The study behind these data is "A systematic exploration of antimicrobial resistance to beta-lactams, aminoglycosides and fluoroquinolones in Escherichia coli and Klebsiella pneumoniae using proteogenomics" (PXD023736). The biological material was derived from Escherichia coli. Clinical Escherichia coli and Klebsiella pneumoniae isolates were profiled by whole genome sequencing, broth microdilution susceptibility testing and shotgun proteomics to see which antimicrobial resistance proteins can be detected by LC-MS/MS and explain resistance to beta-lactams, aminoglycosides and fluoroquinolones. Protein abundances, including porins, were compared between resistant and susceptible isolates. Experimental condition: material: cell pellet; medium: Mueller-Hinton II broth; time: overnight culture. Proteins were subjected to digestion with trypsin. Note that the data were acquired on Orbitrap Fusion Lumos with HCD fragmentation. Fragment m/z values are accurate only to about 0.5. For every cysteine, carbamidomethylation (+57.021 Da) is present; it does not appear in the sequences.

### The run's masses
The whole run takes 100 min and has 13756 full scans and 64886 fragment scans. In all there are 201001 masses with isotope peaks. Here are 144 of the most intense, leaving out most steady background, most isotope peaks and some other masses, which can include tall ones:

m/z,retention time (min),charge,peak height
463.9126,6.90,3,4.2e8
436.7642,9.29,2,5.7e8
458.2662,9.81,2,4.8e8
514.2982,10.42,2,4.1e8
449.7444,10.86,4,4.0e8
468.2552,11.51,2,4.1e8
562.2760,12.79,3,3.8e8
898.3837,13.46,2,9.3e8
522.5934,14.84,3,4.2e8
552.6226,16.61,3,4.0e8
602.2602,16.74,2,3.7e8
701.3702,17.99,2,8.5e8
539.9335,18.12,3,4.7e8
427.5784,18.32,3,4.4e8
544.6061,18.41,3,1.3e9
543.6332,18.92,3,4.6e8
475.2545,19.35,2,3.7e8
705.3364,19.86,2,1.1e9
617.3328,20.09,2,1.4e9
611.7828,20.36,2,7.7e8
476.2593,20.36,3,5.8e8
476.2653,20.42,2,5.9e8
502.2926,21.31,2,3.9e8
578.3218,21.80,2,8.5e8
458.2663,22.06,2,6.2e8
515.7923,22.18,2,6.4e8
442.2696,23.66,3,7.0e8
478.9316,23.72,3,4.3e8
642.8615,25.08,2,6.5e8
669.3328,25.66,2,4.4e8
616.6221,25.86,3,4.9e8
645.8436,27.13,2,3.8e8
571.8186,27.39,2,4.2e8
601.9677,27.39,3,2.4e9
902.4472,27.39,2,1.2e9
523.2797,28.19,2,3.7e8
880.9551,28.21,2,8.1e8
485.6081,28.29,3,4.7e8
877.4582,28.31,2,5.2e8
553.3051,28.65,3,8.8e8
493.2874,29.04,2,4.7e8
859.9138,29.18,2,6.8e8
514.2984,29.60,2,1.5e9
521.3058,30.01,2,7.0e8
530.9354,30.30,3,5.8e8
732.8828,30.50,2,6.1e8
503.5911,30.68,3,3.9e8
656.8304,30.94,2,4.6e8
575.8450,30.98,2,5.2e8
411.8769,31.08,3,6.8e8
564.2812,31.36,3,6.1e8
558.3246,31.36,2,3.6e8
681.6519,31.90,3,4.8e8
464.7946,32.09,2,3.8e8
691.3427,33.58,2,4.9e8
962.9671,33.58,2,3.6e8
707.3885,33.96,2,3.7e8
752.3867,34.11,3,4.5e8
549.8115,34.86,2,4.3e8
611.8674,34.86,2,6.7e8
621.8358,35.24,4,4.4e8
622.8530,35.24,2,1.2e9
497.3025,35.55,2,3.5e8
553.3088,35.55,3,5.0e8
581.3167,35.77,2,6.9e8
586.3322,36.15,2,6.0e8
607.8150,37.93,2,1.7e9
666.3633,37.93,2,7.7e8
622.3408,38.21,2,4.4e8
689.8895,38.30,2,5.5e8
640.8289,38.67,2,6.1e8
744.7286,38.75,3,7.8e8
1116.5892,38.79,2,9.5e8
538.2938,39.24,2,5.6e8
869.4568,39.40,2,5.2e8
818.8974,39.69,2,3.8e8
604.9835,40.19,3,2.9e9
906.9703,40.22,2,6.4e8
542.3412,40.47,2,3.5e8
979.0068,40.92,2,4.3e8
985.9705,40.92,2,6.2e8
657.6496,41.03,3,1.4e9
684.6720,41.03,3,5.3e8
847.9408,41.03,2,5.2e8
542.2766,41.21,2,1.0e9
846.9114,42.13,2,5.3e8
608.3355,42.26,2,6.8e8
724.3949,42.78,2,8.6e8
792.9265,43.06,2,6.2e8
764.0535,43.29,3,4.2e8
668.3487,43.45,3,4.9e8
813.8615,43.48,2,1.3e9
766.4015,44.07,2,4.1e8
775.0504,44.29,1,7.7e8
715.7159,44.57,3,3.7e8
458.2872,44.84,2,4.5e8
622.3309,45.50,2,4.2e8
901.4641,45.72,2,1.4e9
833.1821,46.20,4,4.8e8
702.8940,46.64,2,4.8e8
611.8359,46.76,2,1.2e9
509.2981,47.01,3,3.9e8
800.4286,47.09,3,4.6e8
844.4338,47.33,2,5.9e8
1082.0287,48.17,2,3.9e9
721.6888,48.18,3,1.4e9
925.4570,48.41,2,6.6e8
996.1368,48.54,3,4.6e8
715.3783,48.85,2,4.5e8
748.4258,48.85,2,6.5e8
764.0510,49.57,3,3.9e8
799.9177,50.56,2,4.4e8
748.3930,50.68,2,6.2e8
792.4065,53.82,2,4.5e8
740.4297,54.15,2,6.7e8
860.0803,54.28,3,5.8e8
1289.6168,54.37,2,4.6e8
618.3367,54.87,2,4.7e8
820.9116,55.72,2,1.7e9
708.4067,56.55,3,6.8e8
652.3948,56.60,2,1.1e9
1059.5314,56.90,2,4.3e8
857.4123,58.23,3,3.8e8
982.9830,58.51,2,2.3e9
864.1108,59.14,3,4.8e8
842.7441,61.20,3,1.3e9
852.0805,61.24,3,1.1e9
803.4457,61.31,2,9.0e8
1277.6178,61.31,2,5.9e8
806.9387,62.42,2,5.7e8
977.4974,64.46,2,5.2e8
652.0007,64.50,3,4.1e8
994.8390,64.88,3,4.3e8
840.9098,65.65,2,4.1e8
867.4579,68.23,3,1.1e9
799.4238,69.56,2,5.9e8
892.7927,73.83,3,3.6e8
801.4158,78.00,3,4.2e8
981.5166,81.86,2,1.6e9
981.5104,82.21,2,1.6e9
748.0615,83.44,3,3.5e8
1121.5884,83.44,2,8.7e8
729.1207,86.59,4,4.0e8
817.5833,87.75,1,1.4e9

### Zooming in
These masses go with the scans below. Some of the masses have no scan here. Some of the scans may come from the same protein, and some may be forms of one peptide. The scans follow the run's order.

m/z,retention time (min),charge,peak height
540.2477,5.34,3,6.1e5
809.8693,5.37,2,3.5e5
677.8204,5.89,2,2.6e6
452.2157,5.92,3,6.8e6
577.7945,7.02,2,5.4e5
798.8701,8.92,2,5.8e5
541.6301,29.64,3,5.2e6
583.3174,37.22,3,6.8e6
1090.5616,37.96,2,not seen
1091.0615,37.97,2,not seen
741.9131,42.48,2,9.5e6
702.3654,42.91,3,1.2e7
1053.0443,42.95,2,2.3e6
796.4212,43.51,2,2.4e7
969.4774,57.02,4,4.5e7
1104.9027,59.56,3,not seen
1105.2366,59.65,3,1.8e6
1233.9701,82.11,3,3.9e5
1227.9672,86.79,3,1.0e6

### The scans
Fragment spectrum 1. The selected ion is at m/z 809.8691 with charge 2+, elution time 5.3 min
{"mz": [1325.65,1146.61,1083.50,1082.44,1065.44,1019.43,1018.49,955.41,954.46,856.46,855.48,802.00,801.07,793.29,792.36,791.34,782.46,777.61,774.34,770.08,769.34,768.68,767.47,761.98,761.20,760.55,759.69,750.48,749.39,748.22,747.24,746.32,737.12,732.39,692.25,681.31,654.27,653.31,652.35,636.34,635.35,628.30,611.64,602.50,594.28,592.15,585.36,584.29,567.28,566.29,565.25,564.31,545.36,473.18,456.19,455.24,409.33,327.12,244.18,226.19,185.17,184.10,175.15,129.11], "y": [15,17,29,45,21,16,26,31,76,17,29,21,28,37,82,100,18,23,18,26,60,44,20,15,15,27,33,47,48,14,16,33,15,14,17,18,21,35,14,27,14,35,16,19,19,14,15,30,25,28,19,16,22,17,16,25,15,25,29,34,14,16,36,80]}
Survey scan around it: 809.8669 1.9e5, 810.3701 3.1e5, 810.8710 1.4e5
Proposed peptide: QTDKQYYM(ox)NQQR
P(correct): 99%
Interpreted peaks: 175.15 is y1+, 327.12 is b3-H2O+, 455.24 is b4-H2O+, 473.18 is b4+, 545.36 is y4+, 584.29 is b5-NH3+, 585.36 is b5-NH3+ M+1, 692.25 is y5+, 746.32 is b6-H2O+ or y11++, 801.07 is precursor-H2O++, 855.48 is y6+, 856.46 is y6+ M+1, 1018.49 is y7+, 1019.43 is y7+ M+1, 1146.61 is y8+

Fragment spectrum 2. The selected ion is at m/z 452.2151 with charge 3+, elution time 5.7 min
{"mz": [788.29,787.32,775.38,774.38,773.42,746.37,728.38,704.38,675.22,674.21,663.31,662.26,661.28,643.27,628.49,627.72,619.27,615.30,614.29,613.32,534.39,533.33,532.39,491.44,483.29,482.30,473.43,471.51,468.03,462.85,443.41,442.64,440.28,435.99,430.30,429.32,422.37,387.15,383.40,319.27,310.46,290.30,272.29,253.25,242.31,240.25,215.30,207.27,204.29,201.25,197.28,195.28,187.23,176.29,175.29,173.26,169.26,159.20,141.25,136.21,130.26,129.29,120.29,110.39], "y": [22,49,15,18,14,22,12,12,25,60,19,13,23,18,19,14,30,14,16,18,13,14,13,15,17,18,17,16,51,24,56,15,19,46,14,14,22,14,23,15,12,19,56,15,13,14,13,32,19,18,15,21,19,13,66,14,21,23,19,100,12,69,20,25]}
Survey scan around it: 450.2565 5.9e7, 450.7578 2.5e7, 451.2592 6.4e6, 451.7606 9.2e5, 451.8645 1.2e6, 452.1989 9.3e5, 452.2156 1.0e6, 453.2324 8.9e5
Proposed peptide: YADAPAM(ox)HVAHR
P(correct): 90%
Interpreted peaks: 110.39 is H immonium, 136.21 is Y immonium, 175.29 is y1+, 207.27 is a2+, 383.40 is y3+, 468.03 is y8++, 482.30 is y4+, 619.27 is y5+

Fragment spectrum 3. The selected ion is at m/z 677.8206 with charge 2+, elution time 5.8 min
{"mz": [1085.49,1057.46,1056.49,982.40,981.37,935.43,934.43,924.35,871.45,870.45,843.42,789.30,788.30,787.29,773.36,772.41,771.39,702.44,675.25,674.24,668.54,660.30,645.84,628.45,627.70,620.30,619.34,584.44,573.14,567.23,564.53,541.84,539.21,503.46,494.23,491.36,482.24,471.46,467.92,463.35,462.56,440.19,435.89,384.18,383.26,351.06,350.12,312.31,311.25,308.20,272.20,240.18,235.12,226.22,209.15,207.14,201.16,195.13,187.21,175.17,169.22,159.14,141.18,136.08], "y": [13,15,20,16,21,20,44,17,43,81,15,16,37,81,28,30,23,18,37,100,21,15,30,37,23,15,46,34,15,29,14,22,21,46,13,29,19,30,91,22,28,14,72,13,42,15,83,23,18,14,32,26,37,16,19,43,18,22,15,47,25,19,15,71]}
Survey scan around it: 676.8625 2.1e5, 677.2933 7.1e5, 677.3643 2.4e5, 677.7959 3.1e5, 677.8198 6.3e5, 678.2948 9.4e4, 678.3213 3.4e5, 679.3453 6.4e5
The same neutral mass as scan 2, at another charge and at about the same time. Recurring here: scan 2's y1+, y3+, y4+, y5+ and y8++.
Proposed peptide: YADAPAM(ox)HVAHR
P(correct): 99%
Interpreted peaks: 175.17 is y1+, 207.14 is a2+, 235.12 is b2+, 312.31 is y2+, 350.12 is b3+, 351.06 is b3+ M+1, 383.26 is y3+, 384.18 is y3+ M+1, 467.92 is y8++, 482.24 is y4+, 503.46 is y9++, 619.34 is y5+, 620.30 is y5+ M+1, 934.43 is y8+, 935.43 is y8+ M+1

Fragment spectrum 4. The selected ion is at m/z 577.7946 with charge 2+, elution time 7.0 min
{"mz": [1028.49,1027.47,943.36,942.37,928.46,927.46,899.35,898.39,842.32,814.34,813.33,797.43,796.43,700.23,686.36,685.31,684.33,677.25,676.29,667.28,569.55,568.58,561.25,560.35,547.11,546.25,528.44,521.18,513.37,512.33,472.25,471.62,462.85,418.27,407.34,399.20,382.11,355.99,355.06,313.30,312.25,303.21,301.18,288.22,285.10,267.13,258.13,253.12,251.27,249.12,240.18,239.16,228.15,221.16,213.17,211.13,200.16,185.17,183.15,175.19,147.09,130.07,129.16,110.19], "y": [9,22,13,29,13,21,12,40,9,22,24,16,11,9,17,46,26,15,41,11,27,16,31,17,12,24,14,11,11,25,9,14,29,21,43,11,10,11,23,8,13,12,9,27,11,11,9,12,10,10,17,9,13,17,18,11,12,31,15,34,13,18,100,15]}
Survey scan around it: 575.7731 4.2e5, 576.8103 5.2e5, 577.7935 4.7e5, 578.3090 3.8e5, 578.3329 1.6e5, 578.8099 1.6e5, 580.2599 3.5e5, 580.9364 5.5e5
Proposed peptide: LVEHDSGEIR
P(correct): 50%
Other candidates: LVEHDSGELR (50%)
These differ only by I and L, which have the same mass.
Interpreted peaks for the first candidate: 175.19 is y1+, 185.17 is a2+, 213.17 is b2+, 288.22 is y2+, 399.20 is y3-H2O+, 407.34 is y7++, 521.18 is y9++, 561.25 is y5+, 676.29 is y6+, 677.25 is y6+ M+1, 813.33 is y7+, 942.37 is y8+, 943.36 is y8+ M+1

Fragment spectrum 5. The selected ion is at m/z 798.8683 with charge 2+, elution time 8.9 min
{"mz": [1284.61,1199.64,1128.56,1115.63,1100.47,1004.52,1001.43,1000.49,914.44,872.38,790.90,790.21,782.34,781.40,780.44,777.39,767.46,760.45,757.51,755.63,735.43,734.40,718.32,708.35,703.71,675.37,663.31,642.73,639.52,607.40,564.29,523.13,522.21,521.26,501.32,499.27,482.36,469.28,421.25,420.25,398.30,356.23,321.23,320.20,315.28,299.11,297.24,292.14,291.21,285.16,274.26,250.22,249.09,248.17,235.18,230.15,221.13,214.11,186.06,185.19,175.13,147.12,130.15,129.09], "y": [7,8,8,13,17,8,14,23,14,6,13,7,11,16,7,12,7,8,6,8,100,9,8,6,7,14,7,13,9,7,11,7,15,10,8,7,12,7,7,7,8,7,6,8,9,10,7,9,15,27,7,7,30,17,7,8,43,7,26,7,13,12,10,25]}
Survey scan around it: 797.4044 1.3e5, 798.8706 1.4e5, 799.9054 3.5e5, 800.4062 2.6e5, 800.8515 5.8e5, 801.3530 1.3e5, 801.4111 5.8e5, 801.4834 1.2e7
Proposed peptide: TFATM(ox)DHNVSTQTK
P(correct): 99%
Interpreted peaks: 129.09 is y1-H2O+, 147.12 is y1+, 221.13 is a2+, 230.15 is y2-H2O+, 248.17 is y2+, 249.09 is b2+, 320.20 is b3+, 421.25 is b4+, 564.29 is y5+, 639.52 is y11++, 663.31 is y6+, 760.45 is y7-NH3+, 777.39 is y7+, 914.44 is y8+

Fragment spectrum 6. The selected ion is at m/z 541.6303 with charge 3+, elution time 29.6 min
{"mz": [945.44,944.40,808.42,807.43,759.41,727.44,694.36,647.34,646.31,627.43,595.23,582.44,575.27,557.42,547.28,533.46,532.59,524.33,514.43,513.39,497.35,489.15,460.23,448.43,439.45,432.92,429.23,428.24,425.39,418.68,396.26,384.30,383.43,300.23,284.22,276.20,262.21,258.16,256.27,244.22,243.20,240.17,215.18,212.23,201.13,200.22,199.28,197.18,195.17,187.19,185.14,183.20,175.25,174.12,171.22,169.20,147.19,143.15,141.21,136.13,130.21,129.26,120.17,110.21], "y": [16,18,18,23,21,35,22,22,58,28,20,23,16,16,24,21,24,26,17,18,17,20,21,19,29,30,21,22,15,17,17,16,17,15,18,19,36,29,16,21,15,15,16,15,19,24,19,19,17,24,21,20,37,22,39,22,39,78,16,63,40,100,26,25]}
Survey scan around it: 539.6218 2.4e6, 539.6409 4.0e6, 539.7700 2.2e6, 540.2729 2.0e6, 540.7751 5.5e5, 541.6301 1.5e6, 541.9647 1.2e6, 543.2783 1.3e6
Proposed peptide: AVAKVEEHIADALEK
P(correct): 99%
Interpreted peaks: 110.21 is H immonium, 129.26 is y1-H2O+, 143.15 is a2+, 147.19 is y1+, 171.22 is b2+, 258.16 is y2-H2O+, 276.20 is y2+, 432.92 is b8++, 460.23 is y4+, 513.39 is y9++, 575.27 is y5+, 582.44 is b11++, 627.43 is y11++, 646.31 is y6+, 647.34 is y6+ M+1, 759.41 is y7+

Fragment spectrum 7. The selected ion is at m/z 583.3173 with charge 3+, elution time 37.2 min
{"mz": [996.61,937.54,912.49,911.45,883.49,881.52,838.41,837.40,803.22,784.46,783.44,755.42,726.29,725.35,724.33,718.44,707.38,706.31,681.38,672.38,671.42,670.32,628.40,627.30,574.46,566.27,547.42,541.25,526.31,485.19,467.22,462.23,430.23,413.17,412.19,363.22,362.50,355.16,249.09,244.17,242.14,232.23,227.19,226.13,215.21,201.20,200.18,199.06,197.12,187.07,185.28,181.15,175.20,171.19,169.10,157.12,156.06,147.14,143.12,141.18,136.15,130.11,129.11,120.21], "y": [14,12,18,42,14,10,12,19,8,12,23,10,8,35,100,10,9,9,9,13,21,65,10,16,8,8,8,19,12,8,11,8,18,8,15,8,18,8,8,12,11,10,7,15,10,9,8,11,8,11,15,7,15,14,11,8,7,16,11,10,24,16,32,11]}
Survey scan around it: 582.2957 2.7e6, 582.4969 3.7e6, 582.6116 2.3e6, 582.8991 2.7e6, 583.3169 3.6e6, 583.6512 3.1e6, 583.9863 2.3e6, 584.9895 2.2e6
Proposed peptide: RLAAEELQLPTSTYR
P(correct): 99%
Interpreted peaks: 129.11 is a1+, 136.15 is Y immonium, 157.12 is y1-H2O+, 171.19 is b3++, 175.20 is y1+, 242.14 is a2+, 412.19 is b4+, 526.31 is y4+, 541.25 is b5+, 627.30 is y5+, 670.32 is b6+, 671.42 is b6+ M+1, 706.31 is y6-H2O+ or b13++, 724.33 is y6+, 725.35 is y6+ M+1, 783.44 is b7+, 784.46 is b7+ M+1, 837.40 is y7+, 838.41 is y7+ M+1, 911.45 is b8+, 912.49 is b8+ M+1

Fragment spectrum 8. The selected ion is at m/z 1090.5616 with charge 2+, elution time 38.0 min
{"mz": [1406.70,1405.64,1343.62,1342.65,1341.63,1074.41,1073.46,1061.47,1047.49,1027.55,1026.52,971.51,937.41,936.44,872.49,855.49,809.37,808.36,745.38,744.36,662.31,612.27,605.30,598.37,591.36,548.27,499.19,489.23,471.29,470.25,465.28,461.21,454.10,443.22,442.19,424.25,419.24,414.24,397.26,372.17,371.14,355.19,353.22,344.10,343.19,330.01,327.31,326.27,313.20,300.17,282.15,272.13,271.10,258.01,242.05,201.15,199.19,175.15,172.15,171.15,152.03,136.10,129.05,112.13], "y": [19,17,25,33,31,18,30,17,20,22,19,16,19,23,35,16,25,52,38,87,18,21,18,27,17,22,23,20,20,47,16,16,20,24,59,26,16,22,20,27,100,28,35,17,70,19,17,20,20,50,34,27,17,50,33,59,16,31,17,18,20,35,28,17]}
Proposed peptide: EAVAAIGYPCIVKPVM(ox)SSSGK
P(correct): 99%
Interpreted peaks: 129.05 is y1-H2O+, 136.10 is Y immonium, 201.15 is b2+, 272.13 is a3+, 282.15 is b3-H2O+, 300.17 is b3+, 343.19 is a4+, 353.22 is b4-H2O+, 371.14 is b4+, 372.17 is b4+ M+1, 414.24 is a5+, 424.25 is b5-H2O+, 442.19 is b5+, 443.22 is b5+ M+1, 465.28 is y5+, 612.27 is y6+ or b7+, 808.36 is y8+, 809.37 is y8+ M+1, 872.49 is b9+, 936.44 is y9+, 1026.52 is y20++, 1405.64 is y13+, 1406.70 is y13+ M+1

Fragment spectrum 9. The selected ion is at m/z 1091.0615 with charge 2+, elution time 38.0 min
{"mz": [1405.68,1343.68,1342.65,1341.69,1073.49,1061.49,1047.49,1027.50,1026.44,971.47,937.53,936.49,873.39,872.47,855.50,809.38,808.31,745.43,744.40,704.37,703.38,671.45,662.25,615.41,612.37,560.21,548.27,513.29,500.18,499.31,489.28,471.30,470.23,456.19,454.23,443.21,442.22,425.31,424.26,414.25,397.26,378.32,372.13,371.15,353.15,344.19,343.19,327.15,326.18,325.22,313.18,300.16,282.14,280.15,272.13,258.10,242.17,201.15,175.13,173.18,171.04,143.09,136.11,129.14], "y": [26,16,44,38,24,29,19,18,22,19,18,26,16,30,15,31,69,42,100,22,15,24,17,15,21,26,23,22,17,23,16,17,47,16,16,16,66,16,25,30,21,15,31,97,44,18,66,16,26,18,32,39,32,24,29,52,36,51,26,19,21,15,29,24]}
Proposed peptide: EAVAAIGYPCIVKPVM(ox)SSSGK as its M+1 isotope
P(correct): 99%
Interpreted peaks: 129.14 is y1-H2O+, 136.11 is Y immonium, 173.18 is a2+, 201.15 is b2+, 272.13 is a3+, 282.14 is b3-H2O+, 300.16 is b3+, 343.19 is a4+, 353.15 is b4-H2O+, 371.15 is b4+, 372.13 is b4+ M+1, 378.32 is y4+, 414.25 is a5+, 424.26 is b5-H2O+, 442.22 is b5+, 443.21 is b5+ M+1, 612.37 is b7+, 703.38 is y13++, 808.31 is y8+, 809.38 is y8+ M+1, 872.47 is b9+, 873.39 is b9+ M+1, 936.49 is y9+, 937.53 is y9+ M+1, 1405.68 is y13+

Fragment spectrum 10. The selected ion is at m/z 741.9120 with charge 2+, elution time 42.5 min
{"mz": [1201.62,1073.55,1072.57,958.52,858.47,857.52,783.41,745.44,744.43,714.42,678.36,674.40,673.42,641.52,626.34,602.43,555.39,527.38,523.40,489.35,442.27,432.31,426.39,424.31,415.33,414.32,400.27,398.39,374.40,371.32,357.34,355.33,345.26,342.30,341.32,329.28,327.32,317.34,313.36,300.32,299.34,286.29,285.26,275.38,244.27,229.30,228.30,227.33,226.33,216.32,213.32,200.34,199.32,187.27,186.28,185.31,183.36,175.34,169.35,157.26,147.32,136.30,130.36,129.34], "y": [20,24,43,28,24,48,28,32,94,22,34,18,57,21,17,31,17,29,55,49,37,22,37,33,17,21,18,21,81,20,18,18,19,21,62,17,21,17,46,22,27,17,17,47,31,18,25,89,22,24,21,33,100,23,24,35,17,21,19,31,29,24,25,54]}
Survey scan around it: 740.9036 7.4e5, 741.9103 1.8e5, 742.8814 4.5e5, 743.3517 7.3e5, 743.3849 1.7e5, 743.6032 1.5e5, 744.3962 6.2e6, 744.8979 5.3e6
Proposed peptide: LAPENTLAAIDVGAK
P(correct): 99%
Interpreted peaks: 147.32 is y1+, 157.26 is a2+, 185.31 is b2+, 275.38 is y3+, 357.34 is y4-NH3+, 374.40 is y4+, 489.35 is y5+, 602.43 is y6+, 626.34 is b6+, 673.42 is y7+, 674.40 is y7+ M+1, 744.43 is y8+, 745.44 is y8+ M+1, 857.52 is y9+, 858.47 is y9+ M+1, 958.52 is y10+, 1072.57 is y11+, 1073.55 is y11+ M+1, 1201.62 is y12+

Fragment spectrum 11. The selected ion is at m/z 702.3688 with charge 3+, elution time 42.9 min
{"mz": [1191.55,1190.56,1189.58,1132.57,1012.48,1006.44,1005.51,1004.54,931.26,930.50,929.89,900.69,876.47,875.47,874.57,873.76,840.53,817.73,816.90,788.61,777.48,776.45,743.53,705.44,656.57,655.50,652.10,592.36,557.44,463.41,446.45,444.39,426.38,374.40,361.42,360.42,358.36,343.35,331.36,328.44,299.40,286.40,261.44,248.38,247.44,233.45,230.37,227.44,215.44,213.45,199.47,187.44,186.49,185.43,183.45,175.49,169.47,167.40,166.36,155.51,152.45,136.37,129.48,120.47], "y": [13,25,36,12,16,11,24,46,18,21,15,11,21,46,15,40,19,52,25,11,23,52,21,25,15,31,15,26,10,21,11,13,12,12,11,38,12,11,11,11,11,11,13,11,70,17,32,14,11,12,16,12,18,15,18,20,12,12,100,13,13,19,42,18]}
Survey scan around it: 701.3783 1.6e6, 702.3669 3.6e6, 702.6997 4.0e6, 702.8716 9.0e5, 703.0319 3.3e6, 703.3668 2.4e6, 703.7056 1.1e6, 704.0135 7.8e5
Proposed peptide: VM(ox)LLGSGELGKEVAIECQR
P(correct): 90%
Interpreted peaks: 152.45 is y2++, 247.44 is b2+, 360.42 is b3+, 361.42 is b3+ M+1, 463.41 is y3+, 592.36 is y4+, 652.10 is y11++, 705.44 is y5+, 776.45 is y6+, 777.48 is y6+ M+1, 788.61 is y14++, 816.90 is y15++, 873.76 is y16++, 875.47 is y7+, 876.47 is y7+ M+1, 1004.54 is y8+, 1005.51 is y8+ M+1, 1132.57 is y9+, 1189.58 is y10+, 1190.56 is y10+ M+1

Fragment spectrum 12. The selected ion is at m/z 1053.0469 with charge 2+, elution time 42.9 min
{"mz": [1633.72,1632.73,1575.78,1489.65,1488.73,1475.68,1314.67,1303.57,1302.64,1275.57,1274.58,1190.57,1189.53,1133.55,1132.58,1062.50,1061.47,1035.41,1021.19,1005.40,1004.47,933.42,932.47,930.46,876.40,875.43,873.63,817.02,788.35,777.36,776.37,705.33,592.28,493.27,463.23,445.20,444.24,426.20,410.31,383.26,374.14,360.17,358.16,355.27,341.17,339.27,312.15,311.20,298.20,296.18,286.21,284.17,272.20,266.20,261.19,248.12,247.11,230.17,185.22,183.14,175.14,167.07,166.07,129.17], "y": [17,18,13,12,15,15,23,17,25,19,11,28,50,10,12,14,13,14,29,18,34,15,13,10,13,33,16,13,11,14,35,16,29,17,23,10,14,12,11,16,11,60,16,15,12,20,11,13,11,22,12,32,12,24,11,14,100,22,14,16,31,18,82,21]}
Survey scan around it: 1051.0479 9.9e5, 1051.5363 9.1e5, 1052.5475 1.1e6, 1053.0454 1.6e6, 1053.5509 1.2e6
The same neutral mass as scan 11, at another charge and at about the same time. Shared peaks include scan 11's y6+, y7+, y8+, y9+, y10+, y14++, y15++ and y16++.
Proposed peptide: VM(ox)LLGSGELGKEVAIECQR
P(correct): 90%
Interpreted peaks: 175.14 is y1+, 247.11 is b2+, 286.21 is y2-NH3+, 360.17 is b3+, 463.23 is y3+, 592.28 is y4+, 705.33 is y5+, 776.37 is y6+, 777.36 is y6+ M+1, 788.35 is y14++, 817.02 is y15++, 873.63 is y16++, 875.43 is y7+, 876.40 is y7+ M+1, 930.46 is y17++, 1004.47 is y8+, 1005.40 is y8+ M+1, 1132.58 is y9+, 1133.55 is y9+ M+1, 1189.53 is y10+, 1190.57 is y10+ M+1, 1302.64 is y11+, 1303.57 is y11+ M+1, 1488.73 is y13+, 1489.65 is y13+ M+1, 1575.78 is y14+, 1632.73 is y15+, 1633.72 is y15+ M+1

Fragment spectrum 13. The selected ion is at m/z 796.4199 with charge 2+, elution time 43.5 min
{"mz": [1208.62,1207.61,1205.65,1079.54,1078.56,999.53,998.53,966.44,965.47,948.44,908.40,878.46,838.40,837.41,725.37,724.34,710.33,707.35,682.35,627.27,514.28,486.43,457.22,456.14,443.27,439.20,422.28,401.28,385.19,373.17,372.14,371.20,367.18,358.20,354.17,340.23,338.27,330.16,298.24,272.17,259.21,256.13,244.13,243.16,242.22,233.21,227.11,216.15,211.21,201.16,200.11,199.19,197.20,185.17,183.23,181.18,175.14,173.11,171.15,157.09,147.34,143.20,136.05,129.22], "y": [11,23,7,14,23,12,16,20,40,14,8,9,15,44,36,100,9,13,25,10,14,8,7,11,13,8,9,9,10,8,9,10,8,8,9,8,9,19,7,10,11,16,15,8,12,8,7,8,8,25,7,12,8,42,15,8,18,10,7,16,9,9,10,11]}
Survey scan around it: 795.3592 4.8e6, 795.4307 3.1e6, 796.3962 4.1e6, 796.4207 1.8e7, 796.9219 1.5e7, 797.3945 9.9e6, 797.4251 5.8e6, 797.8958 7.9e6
Against scan 7, the neutral mass is about 156.10 Da lighter. Recurring here: scan 7's y1+, y6+ and y7+. Moved by the same mass: scan 7's b4+ to 256.13 (b3+ here), b5+ to 385.19 (b4+ here), b6+ to 514.28 (b5+ here).
Proposed peptide: LAAEELQLPTSTYR
P(correct): 99%
Interpreted peaks: 136.05 is Y immonium, 157.09 is a2+ or y1-H2O+, 175.14 is y1+, 185.17 is b2+, 256.13 is b3+, 338.27 is y2+, 367.18 is b4-H2O+, 385.19 is b4+, 422.28 is y3-NH3+, 439.20 is y3+, 514.28 is b5+, 627.27 is y5+ or b6+, 707.35 is y6-NH3+, 724.34 is y6+, 725.37 is y6+ M+1, 837.41 is y7+, 838.40 is y7+ M+1, 948.44 is b9-NH3+ or y8-NH3+, 965.47 is y8+, 966.44 is y8+ M+1, 1078.56 is y9+, 1079.54 is y9+ M+1, 1207.61 is y10+, 1208.62 is y10+ M+1

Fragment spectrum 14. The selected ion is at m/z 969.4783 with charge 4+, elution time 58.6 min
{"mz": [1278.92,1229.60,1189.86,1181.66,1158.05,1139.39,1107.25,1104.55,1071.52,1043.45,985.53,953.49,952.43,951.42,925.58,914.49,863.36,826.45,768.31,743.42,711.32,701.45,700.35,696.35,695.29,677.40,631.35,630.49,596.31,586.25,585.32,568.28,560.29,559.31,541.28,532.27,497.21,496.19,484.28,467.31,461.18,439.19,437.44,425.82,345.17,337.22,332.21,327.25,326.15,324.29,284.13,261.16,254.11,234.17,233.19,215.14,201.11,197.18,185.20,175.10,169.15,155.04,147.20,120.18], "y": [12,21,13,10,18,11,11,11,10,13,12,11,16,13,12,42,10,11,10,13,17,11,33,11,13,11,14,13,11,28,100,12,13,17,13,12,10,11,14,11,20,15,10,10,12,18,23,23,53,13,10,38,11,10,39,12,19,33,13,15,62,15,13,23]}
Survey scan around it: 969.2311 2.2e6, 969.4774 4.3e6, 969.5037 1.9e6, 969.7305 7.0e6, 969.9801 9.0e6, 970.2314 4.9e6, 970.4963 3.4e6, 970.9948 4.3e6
Proposed peptide: FLAETDQGPVPVEITAVEDDHVVVDGNHM(ox)LAGQNLK as its M+1 isotope
P(correct): 40%
Other candidates: FLAETDQ(deam)GPVPVEITAVEDDHVVVDGNHM(ox)LAGQNLK (30%); FLAETDQGPVPVEITAVEDDHVVVDGN(deam)HM(ox)LAGQNLK (10%); other (20%)
Interpreted peaks for the first candidate: 147.20 is y1+, 233.19 is a2+, 261.16 is b2+, 332.21 is b3+, 461.18 is b4+, 484.28 is y4-H2O+, 541.28 is y5-H2O+, 559.31 is y5+, 630.49 is y6+, 677.40 is b6+, 743.42 is y7+, 1139.39 is y21++, 1189.86 is y22++

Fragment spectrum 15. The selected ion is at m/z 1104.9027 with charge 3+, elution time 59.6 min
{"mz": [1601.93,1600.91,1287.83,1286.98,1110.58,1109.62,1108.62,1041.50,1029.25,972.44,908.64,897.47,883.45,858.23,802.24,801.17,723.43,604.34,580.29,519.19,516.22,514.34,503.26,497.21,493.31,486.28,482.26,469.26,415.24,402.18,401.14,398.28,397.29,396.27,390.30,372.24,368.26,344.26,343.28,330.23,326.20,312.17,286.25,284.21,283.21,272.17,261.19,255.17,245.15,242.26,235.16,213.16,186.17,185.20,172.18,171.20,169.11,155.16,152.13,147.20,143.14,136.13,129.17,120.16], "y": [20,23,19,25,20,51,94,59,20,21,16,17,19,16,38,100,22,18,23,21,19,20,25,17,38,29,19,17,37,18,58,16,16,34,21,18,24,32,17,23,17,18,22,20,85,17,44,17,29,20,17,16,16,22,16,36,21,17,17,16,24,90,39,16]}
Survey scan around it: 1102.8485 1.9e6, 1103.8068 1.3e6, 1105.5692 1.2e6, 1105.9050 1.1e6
Proposed peptide: AVDDIYPM(ox)YGDLQTNPPGLKPQAGSVLLAPR
P(correct): 90%
Interpreted peaks: 136.13 is Y immonium, 143.14 is a2+, 171.20 is b2+, 255.17 is y2-NH3+, 272.17 is y2+, 286.25 is b3+, 326.20 is y3-NH3+, 343.28 is y3+, 401.14 is b4+, 402.18 is b4+ M+1, 486.28 is a5+, 514.34 is b5+, 801.17 is y16++, 858.23 is y17++, 883.45 is y9+, 908.64 is y18++, 972.44 is y19++, 1029.25 is y20++, 1108.62 is y11+, 1109.62 is y11+ M+1, 1600.91 is y16+, 1601.93 is y16+ M+1

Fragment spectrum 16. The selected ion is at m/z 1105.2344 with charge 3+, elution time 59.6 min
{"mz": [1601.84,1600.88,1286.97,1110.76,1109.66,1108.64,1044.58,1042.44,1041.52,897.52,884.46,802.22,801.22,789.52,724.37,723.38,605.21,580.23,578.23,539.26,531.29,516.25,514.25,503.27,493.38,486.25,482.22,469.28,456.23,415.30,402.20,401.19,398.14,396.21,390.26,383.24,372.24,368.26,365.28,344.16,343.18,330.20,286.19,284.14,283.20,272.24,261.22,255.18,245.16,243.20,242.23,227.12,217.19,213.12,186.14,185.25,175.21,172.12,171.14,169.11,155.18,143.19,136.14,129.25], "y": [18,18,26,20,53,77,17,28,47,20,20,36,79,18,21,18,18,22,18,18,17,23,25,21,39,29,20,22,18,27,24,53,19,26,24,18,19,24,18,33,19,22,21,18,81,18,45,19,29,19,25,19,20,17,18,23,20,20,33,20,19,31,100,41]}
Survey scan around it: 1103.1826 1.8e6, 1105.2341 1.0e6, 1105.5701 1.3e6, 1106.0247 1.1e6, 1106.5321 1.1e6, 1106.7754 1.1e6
Proposed peptide: AVDDIYPM(ox)YGDLQTNPPGLKPQAGSVLLAPR as its M+1 isotope
P(correct): 60%
Other candidates: AVDDIYPM(ox)YGDLQTN(deam)PPGLKPQAGSVLLAPR (20%); AVDDIYPM(ox)YGDLQ(deam)TNPPGLKPQAGSVLLAPR (5%); other (15%)
Deamidation and a 13C precursor both add about 1 Da.
Interpreted peaks for the first candidate: 136.14 is Y immonium, 143.19 is a2+, 171.14 is b2+, 175.21 is y1+, 255.18 is y2-NH3+, 272.24 is y2+, 286.19 is b3+, 343.18 is y3+, 383.24 is b4-H2O+, 401.19 is b4+, 456.23 is y4+, 486.25 is a5+, 514.25 is b5+, 801.22 is y16++, 1108.64 is y11+, 1109.66 is y11+ M+1, 1600.88 is y16+, 1601.84 is y16+ M+1

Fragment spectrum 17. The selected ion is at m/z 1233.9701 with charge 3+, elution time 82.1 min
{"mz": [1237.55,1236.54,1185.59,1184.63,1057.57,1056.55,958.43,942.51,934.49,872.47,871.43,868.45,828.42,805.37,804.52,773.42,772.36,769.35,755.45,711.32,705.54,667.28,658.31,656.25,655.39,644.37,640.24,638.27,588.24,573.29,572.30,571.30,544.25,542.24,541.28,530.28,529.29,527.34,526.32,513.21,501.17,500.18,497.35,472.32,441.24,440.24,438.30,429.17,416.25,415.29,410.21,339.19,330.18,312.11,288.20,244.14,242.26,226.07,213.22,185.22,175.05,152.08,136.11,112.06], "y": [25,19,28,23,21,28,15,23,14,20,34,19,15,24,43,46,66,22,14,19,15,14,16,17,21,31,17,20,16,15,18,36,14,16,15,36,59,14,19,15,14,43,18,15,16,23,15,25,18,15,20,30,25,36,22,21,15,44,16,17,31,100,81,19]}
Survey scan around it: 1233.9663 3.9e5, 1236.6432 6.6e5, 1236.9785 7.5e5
Proposed peptide: QYGPAASAVILPQLTSQN(deam)VTFDNVQNAVGADLQIR
P(correct): 20%
Other candidates: QYGPAASAVILPQLTSQNVTFDNVQN(deam)AVGADLQIR (15%); QYGPAASAVILPQ(deam)LTSQNVTFDNVQNAVGADLQIR (15%); QYGPAASAVILPQLTSQNVTFDN(deam)VQNAVGADLQIR (15%); other (35%)
Positional isomers that this scan does not fully resolve.
Interpreted peaks for the first candidate: 136.11 is Y immonium, 175.05 is y1+, 288.20 is y2+, 416.25 is y3+, 429.17 is b4-NH3+, 500.18 is b5-NH3+, 501.17 is b5-NH3+ M+1, 529.29 is y4+, 588.24 is b6+, 644.37 is y5+, 658.31 is b7-NH3+, 705.54 is b14++, 772.36 is y7+, 828.42 is b9-NH3+, 871.43 is y8+, 872.47 is y8+ M+1, 942.51 is y9+, 958.43 is b10+, 1056.55 is y10+, 1057.57 is y10+ M+1, 1184.63 is y11+

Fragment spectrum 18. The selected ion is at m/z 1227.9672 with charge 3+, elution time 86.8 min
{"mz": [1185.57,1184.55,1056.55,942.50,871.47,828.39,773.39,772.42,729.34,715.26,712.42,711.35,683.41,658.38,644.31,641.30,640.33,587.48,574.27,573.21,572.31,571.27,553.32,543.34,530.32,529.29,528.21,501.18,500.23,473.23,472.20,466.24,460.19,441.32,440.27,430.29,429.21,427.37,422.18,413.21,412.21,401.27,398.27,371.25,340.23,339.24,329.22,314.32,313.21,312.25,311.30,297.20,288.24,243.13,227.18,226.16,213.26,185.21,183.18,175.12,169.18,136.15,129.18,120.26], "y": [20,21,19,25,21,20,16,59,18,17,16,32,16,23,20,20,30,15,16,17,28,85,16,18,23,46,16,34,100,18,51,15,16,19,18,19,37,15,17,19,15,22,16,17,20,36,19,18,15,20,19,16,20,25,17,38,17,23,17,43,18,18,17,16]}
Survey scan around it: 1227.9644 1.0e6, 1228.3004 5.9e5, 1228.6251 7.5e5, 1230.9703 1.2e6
Proposed peptide: (pyro)-QYGPAASAVILPQLTSQNVTFDNVQNAVGADLQIR
P(correct): 90%
Interpreted peaks: 136.15 is Y immonium, 175.12 is y1+, 288.24 is y2+, 398.27 is y3-H2O+, 429.21 is b4+, 472.20 is a5+ or y9++, 500.23 is b5+, 501.18 is b5+ M+1, 529.29 is y4+, 553.32 is b6-H2O+, 571.27 is b6+, 572.31 is b6+ M+1, 640.33 is b13++ or b7-H2O+, 644.31 is y5+, 658.38 is b7+, 711.35 is b8-H2O+, 712.42 is b8-H2O+ M+1, 729.34 is b8+, 772.42 is y7+, 773.39 is y7+ M+1, 828.39 is b9+, 871.47 is y8+, 942.50 is y9+, 1056.55 is y10+, 1184.55 is y11+

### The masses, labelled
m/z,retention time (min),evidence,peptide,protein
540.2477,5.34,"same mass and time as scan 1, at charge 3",QTDKQYYM(ox)NQQR,eptC
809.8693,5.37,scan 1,QTDKQYYM(ox)NQQR,eptC
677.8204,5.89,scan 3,YADAPAM(ox)HVAHR,purT
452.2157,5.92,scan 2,YADAPAM(ox)HVAHR,purT
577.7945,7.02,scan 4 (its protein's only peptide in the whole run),LVEHDSGEIR (I or L uncertain),yehX (rests on one peptide)
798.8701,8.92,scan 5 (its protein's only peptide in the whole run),TFATM(ox)DHNVSTQTK,leuC (rests on one peptide)
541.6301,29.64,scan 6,AVAKVEEHIADALEK,gabD
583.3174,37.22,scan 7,RLAAEELQLPTSTYR,purT
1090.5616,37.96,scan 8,EAVAAIGYPCIVKPVM(ox)SSSGK,purT
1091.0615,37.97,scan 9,EAVAAIGYPCIVKPVM(ox)SSSGK as its M+1 isotope,purT
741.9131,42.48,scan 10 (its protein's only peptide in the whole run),LAPENTLAAIDVGAK,ugpQ (rests on one peptide)
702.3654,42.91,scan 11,VM(ox)LLGSGELGKEVAIECQR,purT
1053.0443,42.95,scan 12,VM(ox)LLGSGELGKEVAIECQR,purT
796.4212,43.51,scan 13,LAAEELQLPTSTYR,purT
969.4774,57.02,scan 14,FLAETDQGPVPVEITAVEDDHVVVDGNHM(ox)LAGQNLK as its M+1 isotope (modification uncertain),slyD
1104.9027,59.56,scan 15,AVDDIYPM(ox)YGDLQTNPPGLKPQAGSVLLAPR,ybbP
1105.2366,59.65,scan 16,AVDDIYPM(ox)YGDLQTNPPGLKPQAGSVLLAPR as its M+1 isotope (uncertain),ybbP
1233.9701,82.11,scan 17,QYGPAASAVILPQLTSQN(deam)VTFDNVQNAVGADLQIR (only a guess),"purT, if the peptide is right"
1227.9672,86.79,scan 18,(pyro)-QYGPAASAVILPQLTSQNVTFDNVQNAVGADLQIR,purT

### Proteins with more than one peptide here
- Scans 2, 3, 7, 8, 9, 11, 12, 13 and 18: 6 peptides of Formate-dependent phosphoribosylglycinamide formyltransferase (purT, Q8XCJ9). These scans cover residues 15-33, 44-55, 119-133, 143-163 and 317-351 of its 392 residues. Scan 17 may belong here too.